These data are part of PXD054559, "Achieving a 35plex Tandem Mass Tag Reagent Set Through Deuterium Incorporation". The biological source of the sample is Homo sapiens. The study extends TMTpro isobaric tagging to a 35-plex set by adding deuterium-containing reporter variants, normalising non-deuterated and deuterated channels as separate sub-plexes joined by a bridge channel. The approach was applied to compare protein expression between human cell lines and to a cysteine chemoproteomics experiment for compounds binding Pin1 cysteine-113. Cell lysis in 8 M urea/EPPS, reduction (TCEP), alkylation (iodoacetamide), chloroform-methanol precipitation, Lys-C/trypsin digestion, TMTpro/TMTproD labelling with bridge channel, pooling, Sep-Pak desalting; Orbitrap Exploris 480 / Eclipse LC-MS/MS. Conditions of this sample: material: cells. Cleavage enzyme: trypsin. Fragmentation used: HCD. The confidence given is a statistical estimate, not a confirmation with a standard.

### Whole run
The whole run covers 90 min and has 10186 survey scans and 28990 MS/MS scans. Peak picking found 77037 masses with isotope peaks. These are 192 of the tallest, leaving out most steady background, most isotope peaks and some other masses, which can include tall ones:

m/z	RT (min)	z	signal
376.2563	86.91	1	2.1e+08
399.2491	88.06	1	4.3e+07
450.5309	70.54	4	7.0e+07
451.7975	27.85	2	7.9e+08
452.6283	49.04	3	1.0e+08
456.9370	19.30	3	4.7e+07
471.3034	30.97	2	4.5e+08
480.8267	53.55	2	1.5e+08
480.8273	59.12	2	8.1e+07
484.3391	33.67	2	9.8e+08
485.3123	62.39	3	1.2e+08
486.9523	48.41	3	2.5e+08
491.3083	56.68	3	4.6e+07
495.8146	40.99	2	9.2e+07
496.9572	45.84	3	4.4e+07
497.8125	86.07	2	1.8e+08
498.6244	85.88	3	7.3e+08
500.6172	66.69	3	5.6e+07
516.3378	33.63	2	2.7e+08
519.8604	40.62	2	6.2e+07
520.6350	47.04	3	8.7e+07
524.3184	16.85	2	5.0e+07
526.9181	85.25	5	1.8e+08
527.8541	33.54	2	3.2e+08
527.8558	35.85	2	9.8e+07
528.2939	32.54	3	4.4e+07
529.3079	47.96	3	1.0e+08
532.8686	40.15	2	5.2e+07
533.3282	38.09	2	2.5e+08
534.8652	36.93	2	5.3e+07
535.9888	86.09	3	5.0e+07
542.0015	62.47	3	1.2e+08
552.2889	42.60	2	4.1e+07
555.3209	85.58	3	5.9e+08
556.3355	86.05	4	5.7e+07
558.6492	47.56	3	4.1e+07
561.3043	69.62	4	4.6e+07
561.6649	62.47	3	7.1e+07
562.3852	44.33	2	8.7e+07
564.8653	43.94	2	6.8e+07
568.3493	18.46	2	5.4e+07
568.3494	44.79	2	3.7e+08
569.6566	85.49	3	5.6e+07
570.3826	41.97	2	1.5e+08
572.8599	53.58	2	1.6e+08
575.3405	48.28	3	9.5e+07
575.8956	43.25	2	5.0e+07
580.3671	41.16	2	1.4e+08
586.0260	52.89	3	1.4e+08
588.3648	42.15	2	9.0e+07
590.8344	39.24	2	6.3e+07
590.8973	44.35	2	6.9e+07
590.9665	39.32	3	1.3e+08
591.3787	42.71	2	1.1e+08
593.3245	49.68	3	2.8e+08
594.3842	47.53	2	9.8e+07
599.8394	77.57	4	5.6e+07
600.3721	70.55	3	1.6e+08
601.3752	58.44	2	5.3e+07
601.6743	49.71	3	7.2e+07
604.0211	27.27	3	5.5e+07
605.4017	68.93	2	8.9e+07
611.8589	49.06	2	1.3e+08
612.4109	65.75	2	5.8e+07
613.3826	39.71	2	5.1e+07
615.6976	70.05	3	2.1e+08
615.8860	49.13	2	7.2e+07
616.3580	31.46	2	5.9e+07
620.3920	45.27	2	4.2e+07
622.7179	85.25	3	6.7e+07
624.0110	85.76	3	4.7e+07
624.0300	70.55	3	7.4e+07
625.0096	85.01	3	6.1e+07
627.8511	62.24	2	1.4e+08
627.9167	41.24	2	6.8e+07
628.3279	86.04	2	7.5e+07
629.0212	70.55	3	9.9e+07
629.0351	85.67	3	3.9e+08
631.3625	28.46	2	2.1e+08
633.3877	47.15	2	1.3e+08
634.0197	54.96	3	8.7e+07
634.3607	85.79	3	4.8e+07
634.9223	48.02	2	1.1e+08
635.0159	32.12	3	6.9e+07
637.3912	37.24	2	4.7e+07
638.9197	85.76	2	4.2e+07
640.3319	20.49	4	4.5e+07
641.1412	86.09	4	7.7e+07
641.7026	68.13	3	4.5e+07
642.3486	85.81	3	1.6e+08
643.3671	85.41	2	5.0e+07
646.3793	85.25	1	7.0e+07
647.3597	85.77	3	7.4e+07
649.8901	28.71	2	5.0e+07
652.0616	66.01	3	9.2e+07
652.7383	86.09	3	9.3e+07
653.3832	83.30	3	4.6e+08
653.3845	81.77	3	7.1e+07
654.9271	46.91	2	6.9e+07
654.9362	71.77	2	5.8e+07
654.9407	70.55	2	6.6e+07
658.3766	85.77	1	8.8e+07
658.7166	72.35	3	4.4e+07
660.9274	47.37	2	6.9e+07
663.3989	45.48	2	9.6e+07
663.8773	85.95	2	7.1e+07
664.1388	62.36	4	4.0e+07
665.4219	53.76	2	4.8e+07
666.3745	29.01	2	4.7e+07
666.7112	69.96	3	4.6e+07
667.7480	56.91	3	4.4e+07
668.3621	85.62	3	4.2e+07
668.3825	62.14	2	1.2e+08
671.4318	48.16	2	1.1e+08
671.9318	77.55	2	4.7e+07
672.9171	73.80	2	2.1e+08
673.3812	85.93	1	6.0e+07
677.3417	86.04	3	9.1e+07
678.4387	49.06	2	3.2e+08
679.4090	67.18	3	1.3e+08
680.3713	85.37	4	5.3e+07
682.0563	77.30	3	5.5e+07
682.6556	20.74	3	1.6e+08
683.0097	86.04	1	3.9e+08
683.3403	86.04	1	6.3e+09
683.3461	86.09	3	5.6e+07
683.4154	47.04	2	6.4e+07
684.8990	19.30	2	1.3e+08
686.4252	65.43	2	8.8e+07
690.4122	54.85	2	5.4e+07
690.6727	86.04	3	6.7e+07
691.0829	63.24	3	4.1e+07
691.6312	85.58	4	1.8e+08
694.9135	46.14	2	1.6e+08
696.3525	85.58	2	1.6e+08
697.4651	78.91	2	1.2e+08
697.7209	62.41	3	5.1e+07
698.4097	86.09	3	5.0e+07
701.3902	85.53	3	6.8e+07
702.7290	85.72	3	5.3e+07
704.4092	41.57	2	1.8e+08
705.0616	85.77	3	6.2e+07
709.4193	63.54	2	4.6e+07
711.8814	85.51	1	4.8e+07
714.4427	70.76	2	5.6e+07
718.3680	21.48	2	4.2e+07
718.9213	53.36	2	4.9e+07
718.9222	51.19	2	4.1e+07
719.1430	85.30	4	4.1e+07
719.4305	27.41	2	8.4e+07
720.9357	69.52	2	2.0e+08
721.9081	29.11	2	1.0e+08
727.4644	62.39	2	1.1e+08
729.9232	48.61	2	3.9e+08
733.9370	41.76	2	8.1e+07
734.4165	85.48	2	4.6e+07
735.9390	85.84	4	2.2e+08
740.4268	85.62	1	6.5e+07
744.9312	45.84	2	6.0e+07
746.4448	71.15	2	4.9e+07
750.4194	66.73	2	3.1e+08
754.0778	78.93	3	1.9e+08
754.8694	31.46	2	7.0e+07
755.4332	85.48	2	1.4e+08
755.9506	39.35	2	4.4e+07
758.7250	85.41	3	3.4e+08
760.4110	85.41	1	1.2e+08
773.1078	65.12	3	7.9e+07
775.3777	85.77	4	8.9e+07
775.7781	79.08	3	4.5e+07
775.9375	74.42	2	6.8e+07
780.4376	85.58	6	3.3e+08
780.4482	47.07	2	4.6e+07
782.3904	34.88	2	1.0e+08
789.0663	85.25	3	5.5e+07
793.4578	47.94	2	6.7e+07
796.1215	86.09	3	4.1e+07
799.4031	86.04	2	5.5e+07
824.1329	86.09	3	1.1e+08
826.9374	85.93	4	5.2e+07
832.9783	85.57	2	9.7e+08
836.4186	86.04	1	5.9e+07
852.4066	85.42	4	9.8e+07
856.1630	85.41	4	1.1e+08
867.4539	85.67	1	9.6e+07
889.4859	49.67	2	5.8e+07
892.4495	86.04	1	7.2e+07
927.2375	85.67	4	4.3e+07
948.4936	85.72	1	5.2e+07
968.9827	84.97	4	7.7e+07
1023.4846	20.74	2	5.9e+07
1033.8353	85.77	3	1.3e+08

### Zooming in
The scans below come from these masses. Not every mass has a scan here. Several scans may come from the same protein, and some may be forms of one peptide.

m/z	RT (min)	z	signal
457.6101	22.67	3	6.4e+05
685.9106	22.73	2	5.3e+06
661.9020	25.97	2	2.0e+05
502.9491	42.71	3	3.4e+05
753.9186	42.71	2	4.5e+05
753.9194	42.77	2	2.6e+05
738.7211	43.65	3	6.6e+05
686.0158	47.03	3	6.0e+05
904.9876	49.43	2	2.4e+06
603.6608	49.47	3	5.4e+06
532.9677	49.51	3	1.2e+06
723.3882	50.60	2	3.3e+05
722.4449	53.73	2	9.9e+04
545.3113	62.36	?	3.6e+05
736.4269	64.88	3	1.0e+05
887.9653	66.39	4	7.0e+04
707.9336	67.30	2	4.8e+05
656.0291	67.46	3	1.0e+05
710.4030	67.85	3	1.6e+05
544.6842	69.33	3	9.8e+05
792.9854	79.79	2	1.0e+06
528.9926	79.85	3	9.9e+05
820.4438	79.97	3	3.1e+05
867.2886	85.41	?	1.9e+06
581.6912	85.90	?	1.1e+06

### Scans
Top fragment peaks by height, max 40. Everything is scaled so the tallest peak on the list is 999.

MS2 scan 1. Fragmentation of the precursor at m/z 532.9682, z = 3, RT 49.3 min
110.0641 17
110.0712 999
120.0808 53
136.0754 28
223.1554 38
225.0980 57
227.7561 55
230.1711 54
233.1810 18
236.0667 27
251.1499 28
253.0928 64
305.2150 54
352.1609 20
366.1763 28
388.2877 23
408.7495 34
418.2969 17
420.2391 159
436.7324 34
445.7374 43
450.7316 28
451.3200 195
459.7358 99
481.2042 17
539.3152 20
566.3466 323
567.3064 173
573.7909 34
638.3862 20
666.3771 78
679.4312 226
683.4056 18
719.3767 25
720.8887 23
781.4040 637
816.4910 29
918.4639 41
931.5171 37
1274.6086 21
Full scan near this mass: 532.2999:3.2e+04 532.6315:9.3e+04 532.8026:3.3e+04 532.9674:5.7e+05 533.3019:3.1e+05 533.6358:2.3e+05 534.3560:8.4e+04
Suggested sequence: [+304.2071]-DFVDHLDK[+304.2071]
Reliability: near certain
Protein: Beta-arrestin-2 (ARRB2, P32121)
Explained peaks:
immonium H: 110.0712
immonium F: 120.0808
internal HL-CO: 223.1554
internal DH-CO: 225.0980
internal HL: 251.1499
internal DH: 253.0928
whole tag: 305.2150
internal VDH: 352.1609
internal DHL: 366.1763
y4^2+: 408.7495
b1: 420.2391
b5-H2O^2+: 450.7316
y1: 451.3200
b5^2+: 459.7358
internal DHLD: 481.2042
a2: 539.3152
y2: 566.3466
b2: 567.3064
b7^2+: 573.7909
a3: 638.3862
b3: 666.3771
y3: 679.4312
b4: 781.4040
y4: 816.4910
b5: 918.4639
y5: 931.5171

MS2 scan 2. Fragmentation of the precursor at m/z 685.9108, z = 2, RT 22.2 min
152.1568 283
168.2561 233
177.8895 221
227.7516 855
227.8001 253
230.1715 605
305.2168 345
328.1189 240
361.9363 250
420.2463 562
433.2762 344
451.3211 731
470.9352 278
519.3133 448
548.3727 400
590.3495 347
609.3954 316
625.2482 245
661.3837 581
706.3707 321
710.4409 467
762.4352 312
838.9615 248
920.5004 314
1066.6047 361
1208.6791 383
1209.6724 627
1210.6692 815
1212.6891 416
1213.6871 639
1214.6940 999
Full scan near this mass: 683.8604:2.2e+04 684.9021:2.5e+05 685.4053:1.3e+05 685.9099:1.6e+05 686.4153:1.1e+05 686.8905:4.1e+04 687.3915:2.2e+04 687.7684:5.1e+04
Suggested sequence: [+304.2071]-DVAATASK[+304.2071]
Reliability: near certain
Protein: Transport and Golgi organization protein 1 homolog (MIA3, Q5JRA6)
Explained peaks:
whole tag: 305.2168
b1: 420.2463
y1: 451.3211
b2: 519.3133
b3: 590.3495
y3: 609.3954
b4: 661.3837
y4: 710.4409
b5: 762.4352
b7: 920.5004

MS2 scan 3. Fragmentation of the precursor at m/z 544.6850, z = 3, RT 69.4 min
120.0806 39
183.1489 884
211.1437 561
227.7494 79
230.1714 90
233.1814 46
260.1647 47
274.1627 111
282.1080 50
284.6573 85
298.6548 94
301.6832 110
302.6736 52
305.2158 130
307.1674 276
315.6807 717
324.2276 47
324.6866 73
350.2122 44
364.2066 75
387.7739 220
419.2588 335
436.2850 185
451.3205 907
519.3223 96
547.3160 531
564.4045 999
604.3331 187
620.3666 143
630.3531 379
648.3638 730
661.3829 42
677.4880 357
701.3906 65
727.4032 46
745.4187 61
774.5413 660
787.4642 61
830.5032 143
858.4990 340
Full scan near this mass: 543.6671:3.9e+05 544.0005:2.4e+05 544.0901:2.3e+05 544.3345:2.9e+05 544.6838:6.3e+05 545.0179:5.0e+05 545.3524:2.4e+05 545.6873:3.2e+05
Suggested sequence: [+304.2071]-NQTPLPLIK[+304.2071]
Reliability: near certain
Protein: Transcription initiation factor TFIID subunit 9 (TAF9, Q16594) (or a close relative)
Explained peaks:
internal PL-CO: 183.1489
internal PL: 211.1437
whole tag: 305.2158
internal LPL: 324.2276
y4^2+: 387.7739
b1: 419.2588
y1: 451.3205
a2: 519.3223
b2: 547.3160
y2: 564.4045
a3: 620.3666
b3-H2O: 630.3531
b3: 648.3638
y3: 677.4880
b4-H2O: 727.4032
b4: 745.4187
y4: 774.5413
a5: 830.5032
b5: 858.4990

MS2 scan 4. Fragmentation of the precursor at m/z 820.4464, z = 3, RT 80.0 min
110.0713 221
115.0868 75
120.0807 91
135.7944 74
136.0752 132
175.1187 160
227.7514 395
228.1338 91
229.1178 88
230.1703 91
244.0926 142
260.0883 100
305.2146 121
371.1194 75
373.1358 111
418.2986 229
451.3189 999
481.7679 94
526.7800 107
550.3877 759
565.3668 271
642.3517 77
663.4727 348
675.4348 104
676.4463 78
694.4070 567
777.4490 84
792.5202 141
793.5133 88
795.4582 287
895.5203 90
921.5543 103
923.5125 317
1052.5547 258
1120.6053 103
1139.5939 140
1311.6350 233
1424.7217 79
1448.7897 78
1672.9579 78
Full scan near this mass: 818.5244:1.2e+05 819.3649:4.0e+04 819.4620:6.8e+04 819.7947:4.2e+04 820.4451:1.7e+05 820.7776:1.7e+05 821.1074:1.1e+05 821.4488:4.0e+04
Suggested sequence: [+304.2071]-LFETQESGDLNEELVK[+304.2071]
Reliability: near certain
Protein: E3 ubiquitin-protein ligase MIB1 (MIB1, Q86YT6)
Explained peaks:
immonium F: 120.0807
internal LN: 228.1338
internal DL: 229.1178
internal NE: 244.0926
internal SGD: 260.0883
whole tag: 305.2146
internal NEE: 373.1358
b1: 418.2986
y1: 451.3189
y2: 550.3877
b2: 565.3668
y3: 663.4727
b3: 694.4070
b4-H2O: 777.4490
y4: 792.5202
b4: 795.4582
a5: 895.5203
y5: 921.5543
b5: 923.5125
b6: 1052.5547
b7: 1139.5939
b9: 1311.6350
b10: 1424.7217

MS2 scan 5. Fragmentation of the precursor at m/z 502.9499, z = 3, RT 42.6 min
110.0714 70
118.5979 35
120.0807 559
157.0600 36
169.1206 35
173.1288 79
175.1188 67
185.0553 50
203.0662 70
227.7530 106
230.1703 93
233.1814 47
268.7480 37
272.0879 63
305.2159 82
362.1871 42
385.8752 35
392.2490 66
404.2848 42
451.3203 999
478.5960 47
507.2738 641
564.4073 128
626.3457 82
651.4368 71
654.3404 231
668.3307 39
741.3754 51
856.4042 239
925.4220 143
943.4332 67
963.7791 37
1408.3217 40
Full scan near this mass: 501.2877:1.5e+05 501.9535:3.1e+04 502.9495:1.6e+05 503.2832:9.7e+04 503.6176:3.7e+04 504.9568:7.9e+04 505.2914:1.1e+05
Suggested sequence: [+304.2071]-SDFSDSIK[+304.2071]
Reliability: near certain
Protein: Transport and Golgi organization protein 1 homolog (MIA3, Q5JRA6)
Explained peaks:
immonium F: 120.0807
internal SD-H2O: 185.0553
internal SD: 203.0662
whole tag: 305.2159
b1: 392.2490
y1: 451.3203
b2: 507.2738
y2: 564.4073
a3: 626.3457
y3: 651.4368
b3: 654.3404
b4: 741.3754
b5: 856.4042
b6-H2O: 925.4220
b6: 943.4332

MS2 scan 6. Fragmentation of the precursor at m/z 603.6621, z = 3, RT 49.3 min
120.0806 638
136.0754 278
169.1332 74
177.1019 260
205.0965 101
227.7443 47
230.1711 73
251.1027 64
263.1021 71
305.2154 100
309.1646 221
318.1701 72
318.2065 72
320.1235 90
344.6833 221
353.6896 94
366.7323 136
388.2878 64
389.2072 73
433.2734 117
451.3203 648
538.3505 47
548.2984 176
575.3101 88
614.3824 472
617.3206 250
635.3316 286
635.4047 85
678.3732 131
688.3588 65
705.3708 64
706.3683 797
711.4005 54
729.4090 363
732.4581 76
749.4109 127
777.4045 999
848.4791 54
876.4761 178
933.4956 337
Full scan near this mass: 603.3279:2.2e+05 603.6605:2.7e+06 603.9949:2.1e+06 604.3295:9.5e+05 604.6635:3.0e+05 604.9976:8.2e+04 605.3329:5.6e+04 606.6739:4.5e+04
Suggested sequence: [+304.2071]-QDSAAVGFDYK[+304.2071]
Reliability: near certain
Protein: Src substrate cortactin (CTTN, Q14247)
Explained peaks:
immonium F: 120.0806
immonium Y: 136.0754
internal GF-CO: 177.1019
internal GF: 205.0965
internal FD: 263.1021
whole tag: 305.2154
internal GFD: 320.1235
b1: 433.2734
y1: 451.3203
b2: 548.2984
y2: 614.3824
b3-H2O: 617.3206
b3: 635.3316
a4: 678.3732
b4-H2O: 688.3588
b4: 706.3683
y3-H2O: 711.4005
y3: 729.4090
a5: 749.4109
b5: 777.4045
a6: 848.4791
b6: 876.4761
b7: 933.4956

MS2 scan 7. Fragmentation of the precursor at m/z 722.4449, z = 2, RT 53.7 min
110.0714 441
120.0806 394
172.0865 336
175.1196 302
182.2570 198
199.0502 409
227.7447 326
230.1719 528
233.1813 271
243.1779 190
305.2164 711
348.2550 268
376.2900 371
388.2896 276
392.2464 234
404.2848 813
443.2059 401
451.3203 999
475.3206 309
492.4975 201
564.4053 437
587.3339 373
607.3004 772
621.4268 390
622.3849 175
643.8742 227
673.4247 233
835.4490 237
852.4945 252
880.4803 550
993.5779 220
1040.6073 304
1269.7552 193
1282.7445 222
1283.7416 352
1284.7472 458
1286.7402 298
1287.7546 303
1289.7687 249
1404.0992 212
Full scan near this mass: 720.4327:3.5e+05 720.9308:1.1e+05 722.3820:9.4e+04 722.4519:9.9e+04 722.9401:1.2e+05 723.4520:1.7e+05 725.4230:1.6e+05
Suggested sequence: [+304.2071]-VAFSGNIK[+304.2071]
Reliability: very likely
Protein: Serine/threonine-protein kinase ATR (ATR, Q13535)
Explained peaks:
immonium F: 120.0806
whole tag: 305.2164
a1: 376.2900
b1: 404.2848
y1: 451.3203
b2: 475.3206
y2: 564.4053
b3: 622.3849
a6: 852.4945
b6: 880.4803
b7: 993.5779
y7: 1040.6073

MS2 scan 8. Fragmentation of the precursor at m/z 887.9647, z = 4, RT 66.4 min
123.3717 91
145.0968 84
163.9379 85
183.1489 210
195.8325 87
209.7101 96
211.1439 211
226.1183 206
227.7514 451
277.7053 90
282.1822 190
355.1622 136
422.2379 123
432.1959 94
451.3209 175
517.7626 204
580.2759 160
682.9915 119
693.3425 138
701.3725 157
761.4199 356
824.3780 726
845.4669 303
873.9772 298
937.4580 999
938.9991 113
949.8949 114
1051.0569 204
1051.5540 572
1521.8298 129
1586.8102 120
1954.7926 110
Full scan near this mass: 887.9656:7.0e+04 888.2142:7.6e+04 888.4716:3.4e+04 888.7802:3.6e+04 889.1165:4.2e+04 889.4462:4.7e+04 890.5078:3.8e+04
Suggested sequence: [+304.2071]-EDSGMIPLAGTAPGAEGPAPGDSQAVRPYK[+304.2071] picked at isotope +1
Reliability: very likely
Protein: Zinc finger protein 444 (ZNF444, Q8N0Y2)
Explained peaks:
internal IP-CO: 183.1489
internal IP: 211.1439
internal APG: 226.1183
internal PLA: 282.1822
internal PGAE: 355.1622
y1: 451.3209
b4: 693.3425
y11^2+: 761.4199
b5: 824.3780
y13^2+: 845.4669
y14^2+: 873.9772
b6: 937.4580
y18^2+: 1051.0569
y18^2+ iso1: 1051.5540
y11: 1521.8298

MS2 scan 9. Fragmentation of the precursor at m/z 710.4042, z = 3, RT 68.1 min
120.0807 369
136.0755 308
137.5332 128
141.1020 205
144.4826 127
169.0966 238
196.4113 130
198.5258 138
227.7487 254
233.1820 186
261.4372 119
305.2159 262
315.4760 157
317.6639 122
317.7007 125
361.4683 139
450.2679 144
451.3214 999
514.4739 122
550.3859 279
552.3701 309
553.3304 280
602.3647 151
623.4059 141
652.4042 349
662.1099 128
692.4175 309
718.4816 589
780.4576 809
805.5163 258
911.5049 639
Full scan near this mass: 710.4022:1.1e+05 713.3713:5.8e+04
Suggested sequence: [+304.2071]-FTVQMPTSQSPAVK[+304.2071]
Reliability: near certain
Protein: Transcription initiation factor TFIID subunit 9 (TAF9, Q16594)
Explained peaks:
immonium F: 120.0807
internal PA-CO: 141.1020
internal PA: 169.0966
whole tag: 305.2159
y1: 451.3214
y2: 550.3859
b2: 553.3304
b3: 652.4042
y4: 718.4816
b4: 780.4576
y5: 805.5163
b5: 911.5049

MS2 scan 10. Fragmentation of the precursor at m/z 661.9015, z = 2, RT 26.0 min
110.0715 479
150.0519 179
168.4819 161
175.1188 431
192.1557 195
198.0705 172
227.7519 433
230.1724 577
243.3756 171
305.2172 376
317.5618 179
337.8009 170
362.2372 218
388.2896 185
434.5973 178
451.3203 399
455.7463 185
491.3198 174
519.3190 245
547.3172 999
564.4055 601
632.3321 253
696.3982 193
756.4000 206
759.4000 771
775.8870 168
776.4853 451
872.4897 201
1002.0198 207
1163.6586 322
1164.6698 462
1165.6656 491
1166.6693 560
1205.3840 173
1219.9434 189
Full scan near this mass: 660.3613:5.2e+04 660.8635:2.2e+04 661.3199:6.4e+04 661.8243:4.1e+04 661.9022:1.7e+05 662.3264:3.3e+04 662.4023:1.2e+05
Suggested sequence: [+304.2071]-GANPDLK[+304.2071]
Reliability: very likely
Protein: Cyclin-dependent kinase 4 inhibitor C (CDKN2C, P42773)
Explained peaks:
whole tag: 305.2172
b1: 362.2372
y1: 451.3203
a3: 519.3190
b3: 547.3172
y2: 564.4055
b5: 759.4000
y4: 776.4853
b6: 872.4897

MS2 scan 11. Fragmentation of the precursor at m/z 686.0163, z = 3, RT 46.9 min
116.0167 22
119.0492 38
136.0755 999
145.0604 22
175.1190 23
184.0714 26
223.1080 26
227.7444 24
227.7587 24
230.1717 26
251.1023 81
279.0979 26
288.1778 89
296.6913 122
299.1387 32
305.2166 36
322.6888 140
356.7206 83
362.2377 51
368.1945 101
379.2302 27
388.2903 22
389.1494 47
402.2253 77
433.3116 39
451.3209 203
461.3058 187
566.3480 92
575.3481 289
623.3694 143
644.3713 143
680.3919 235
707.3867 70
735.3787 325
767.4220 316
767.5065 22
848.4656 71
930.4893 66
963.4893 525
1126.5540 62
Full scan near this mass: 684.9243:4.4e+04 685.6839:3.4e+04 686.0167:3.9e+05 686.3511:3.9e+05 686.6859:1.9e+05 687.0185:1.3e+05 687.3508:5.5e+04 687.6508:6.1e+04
Suggested sequence: [+304.2071]-GVNC[+57.0215]IDYYSGGDK[+304.2071]
Reliability: near certain
Protein: Coatomer subunit beta' (COPB2, P35606)
Explained peaks:
immonium Y: 136.0755
internal SG: 145.0604
internal YS-CO: 223.1080
internal YS: 251.1023
internal DY: 279.0979
whole tag: 305.2166
b1: 362.2377
internal C[+57.0215]ID: 389.1494
a2: 433.3116
y1: 451.3209
b2: 461.3058
y2: 566.3480
b3: 575.3481
y3: 623.3694
y4: 680.3919
a4: 707.3867
b4: 735.3787
y5: 767.4220
b5: 848.4656
y6: 930.4893
b6: 963.4893
b7: 1126.5540

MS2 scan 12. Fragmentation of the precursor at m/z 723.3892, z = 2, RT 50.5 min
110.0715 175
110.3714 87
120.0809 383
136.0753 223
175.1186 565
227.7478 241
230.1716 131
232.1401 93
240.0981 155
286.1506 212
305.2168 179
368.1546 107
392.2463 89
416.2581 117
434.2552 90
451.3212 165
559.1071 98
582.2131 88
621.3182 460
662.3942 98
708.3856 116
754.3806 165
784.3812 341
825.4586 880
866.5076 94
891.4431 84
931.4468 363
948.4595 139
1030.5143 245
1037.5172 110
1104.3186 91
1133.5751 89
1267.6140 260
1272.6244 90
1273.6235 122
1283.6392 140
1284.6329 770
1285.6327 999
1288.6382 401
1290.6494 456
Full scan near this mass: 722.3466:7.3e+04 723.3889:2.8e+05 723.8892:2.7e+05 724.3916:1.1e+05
Suggested sequence: [+304.2071]-SNDYFVLQR
Reliability: near certain
Protein: TBC1 domain family member 8B (TBC1D8B, Q0IIM8)
Explained peaks:
immonium F: 120.0809
immonium Y: 136.0753
y1: 175.1186
y2-NH3: 286.1506
b1: 392.2463
y3: 416.2581
b3: 621.3182
y5: 662.3942
b4: 784.3812
y6: 825.4586
b5: 931.4468
b6: 1030.5143

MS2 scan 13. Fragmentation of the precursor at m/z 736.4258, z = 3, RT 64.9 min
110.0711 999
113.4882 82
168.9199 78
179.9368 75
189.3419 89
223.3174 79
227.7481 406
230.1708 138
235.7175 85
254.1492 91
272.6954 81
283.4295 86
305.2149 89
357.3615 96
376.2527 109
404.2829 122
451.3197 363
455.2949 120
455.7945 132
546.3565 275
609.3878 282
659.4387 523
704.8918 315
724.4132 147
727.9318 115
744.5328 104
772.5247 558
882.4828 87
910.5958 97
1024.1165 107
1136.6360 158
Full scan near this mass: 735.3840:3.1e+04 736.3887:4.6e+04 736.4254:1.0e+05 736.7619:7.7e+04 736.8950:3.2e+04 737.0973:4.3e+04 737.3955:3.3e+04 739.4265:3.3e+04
Suggested sequence: [+304.2071]-AVAILHYPGVASN[+0.9840]GTK[+304.2071]
Reliability: likely
Protein: Cbp/p300-interacting transactivator 1 (CITED1, Q99966), if the peptide is right
Explained peaks:
immonium H: 110.0711
internal PGV: 254.1492
whole tag: 305.2149
b1: 376.2527
y1: 451.3197
b6^2+: 455.2949
b6^2+ iso1: 455.7945
b3: 546.3565
y3: 609.3878
b4: 659.4387
y4: 724.4132
a5: 744.5328
b5: 772.5247
y6: 882.4828

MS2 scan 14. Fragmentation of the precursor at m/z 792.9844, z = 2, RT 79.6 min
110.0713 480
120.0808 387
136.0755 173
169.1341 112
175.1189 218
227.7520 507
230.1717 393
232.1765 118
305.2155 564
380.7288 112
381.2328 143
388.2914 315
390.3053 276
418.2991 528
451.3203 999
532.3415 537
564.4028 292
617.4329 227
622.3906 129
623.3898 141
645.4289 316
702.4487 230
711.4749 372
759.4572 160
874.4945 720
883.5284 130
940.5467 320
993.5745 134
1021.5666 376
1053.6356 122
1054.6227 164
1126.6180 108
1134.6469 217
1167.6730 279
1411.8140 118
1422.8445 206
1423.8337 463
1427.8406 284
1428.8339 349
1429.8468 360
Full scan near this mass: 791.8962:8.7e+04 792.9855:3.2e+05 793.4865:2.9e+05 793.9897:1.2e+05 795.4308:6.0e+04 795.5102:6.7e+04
Suggested sequence: [+304.2071]-LNLGGDFIK[+304.2071]
Reliability: near certain
Protein: Protein YIPF4 (YIPF4, Q9BSR8)
Explained peaks:
immonium F: 120.0808
whole tag: 305.2155
a1: 390.3053
b1: 418.2991
y1: 451.3203
b2: 532.3415
y2: 564.4028
a3: 617.4329
b3: 645.4289
b4: 702.4487
y3: 711.4749
b6: 874.4945
y5: 883.5284
y6: 940.5467
a7: 993.5745
b7: 1021.5666
y7: 1053.6356
b8: 1134.6469
y8: 1167.6730

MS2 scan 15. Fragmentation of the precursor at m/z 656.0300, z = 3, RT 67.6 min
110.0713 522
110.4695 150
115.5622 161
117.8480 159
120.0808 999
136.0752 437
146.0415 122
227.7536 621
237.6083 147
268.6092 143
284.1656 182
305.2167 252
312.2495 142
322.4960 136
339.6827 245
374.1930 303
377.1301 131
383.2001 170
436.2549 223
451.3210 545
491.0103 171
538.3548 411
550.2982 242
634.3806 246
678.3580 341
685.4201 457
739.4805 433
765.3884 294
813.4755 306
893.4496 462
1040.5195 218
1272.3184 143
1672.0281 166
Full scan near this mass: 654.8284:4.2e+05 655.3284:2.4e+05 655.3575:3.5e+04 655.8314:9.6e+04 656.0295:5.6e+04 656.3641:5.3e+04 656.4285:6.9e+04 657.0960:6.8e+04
Suggested sequence: [+304.2071]-MNQSQFIQFSK[+304.2071]
Reliability: near certain
Protein: TBC1 domain family member 8B (TBC1D8B, Q0IIM8)
Explained peaks:
immonium F: 120.0808
whole tag: 305.2167
b1: 436.2549
y1: 451.3210
y2: 538.3548
b2: 550.2982
b3: 678.3580
y3: 685.4201
b4: 765.3884
y4: 813.4755
b5: 893.4496
b6: 1040.5195

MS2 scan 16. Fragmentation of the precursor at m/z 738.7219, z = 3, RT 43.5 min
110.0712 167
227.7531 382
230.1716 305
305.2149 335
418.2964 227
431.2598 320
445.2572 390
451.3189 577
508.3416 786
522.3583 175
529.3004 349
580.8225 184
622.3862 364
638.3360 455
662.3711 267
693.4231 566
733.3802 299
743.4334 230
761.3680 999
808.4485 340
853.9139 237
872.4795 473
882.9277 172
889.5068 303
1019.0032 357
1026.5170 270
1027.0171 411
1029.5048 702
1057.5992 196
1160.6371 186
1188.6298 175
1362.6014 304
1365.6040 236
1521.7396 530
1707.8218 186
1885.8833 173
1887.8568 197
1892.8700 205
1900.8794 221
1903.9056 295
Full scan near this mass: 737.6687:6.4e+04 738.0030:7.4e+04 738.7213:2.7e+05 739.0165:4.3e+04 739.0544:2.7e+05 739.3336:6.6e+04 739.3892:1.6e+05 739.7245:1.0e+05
Suggested sequence: [+304.2071]-LGREEPAMSMDANGK[+304.2071]
Reliability: near certain
Protein: Coatomer subunit beta' (COPB2, P35606)
Explained peaks:
whole tag: 305.2149
b1: 418.2964
b5^2+: 445.2572
y1: 451.3189
y2: 508.3416
b7^2+: 529.3004
y3: 622.3862
b9^2+: 638.3360
y4: 693.4231
b4-NH3: 743.4334
b11^2+: 761.3680
y5: 808.4485
b13^2+: 853.9139
b5-NH3: 872.4795
b5: 889.5068
y7: 1026.5170
b7: 1057.5992
a8: 1160.6371
b8: 1188.6298
b11: 1521.7396

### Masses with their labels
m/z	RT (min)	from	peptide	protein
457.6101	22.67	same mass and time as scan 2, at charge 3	[+304.2071]-DVAATASK[+304.2071]	MIA3
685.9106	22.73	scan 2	[+304.2071]-DVAATASK[+304.2071]	MIA3
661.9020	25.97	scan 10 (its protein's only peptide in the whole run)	[+304.2071]-GANPDLK[+304.2071]	CDKN2C (rests on one peptide)
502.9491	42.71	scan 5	[+304.2071]-SDFSDSIK[+304.2071]	MIA3
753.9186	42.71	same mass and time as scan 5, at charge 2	[+304.2071]-SDFSDSIK[+304.2071]	MIA3
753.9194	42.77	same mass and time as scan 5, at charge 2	[+304.2071]-SDFSDSIK[+304.2071]	MIA3
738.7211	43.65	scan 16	[+304.2071]-LGREEPAMSMDANGK[+304.2071]	COPB2
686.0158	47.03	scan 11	[+304.2071]-GVNC[+57.0215]IDYYSGGDK[+304.2071]	COPB2
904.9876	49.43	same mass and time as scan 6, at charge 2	[+304.2071]-QDSAAVGFDYK[+304.2071]	CTTN
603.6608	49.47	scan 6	[+304.2071]-QDSAAVGFDYK[+304.2071]	CTTN
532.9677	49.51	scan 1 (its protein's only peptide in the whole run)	[+304.2071]-DFVDHLDK[+304.2071]	ARRB2 (rests on one peptide)
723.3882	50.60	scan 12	[+304.2071]-SNDYFVLQR	TBC1D8B
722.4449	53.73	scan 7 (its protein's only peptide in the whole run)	[+304.2071]-VAFSGNIK[+304.2071]	ATR (rests on one peptide)
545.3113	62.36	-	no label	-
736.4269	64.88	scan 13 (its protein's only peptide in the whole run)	[+304.2071]-AVAILHYPGVASN[+0.9840]GTK[+304.2071] (uncertain)	CITED1, if the peptide is right (rests on one peptide)
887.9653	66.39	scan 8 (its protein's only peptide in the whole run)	[+304.2071]-EDSGMIPLAGTAPGAEGPAPGDSQAVRPYK[+304.2071] picked at isotope +1	ZNF444 (rests on one peptide)
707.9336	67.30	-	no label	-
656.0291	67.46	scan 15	[+304.2071]-MNQSQFIQFSK[+304.2071]	TBC1D8B
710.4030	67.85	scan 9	[+304.2071]-FTVQMPTSQSPAVK[+304.2071]	TAF9
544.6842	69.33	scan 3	[+304.2071]-NQTPLPLIK[+304.2071]	TAF9 (or a close relative)
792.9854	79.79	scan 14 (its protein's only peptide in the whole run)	[+304.2071]-LNLGGDFIK[+304.2071]	YIPF4 (rests on one peptide)
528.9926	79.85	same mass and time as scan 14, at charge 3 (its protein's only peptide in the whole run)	[+304.2071]-LNLGGDFIK[+304.2071]	YIPF4 (rests on one peptide)
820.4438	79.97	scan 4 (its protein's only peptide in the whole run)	[+304.2071]-LFETQESGDLNEELVK[+304.2071]	MIB1 (rests on one peptide)
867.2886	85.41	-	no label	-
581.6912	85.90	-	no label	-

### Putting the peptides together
- Scans 2 and 5: 2 peptides of Transport and Golgi organization protein 1 homolog (MIA3, Q5JRA6). These scans cover residues 662-669 and 828-835 of its 1907 residues.
- Scans 3 and 9: 2 peptides of Transcription initiation factor TFIID subunit 9 (TAF9, Q16594). These scans cover residues 100-108 and 187-200 of its 264 residues. 1 of the peptides could also come from a close relative.
- Scans 11 and 16: 2 peptides of Coatomer subunit beta' (COPB2, P35606). These scans cover residues 187-199 and 299-313 of its 906 residues.
- Scans 12 and 15: 2 peptides of TBC1 domain family member 8B (TBC1D8B, Q0IIM8). These scans cover residues 22-30 and 987-997 of its 1120 residues.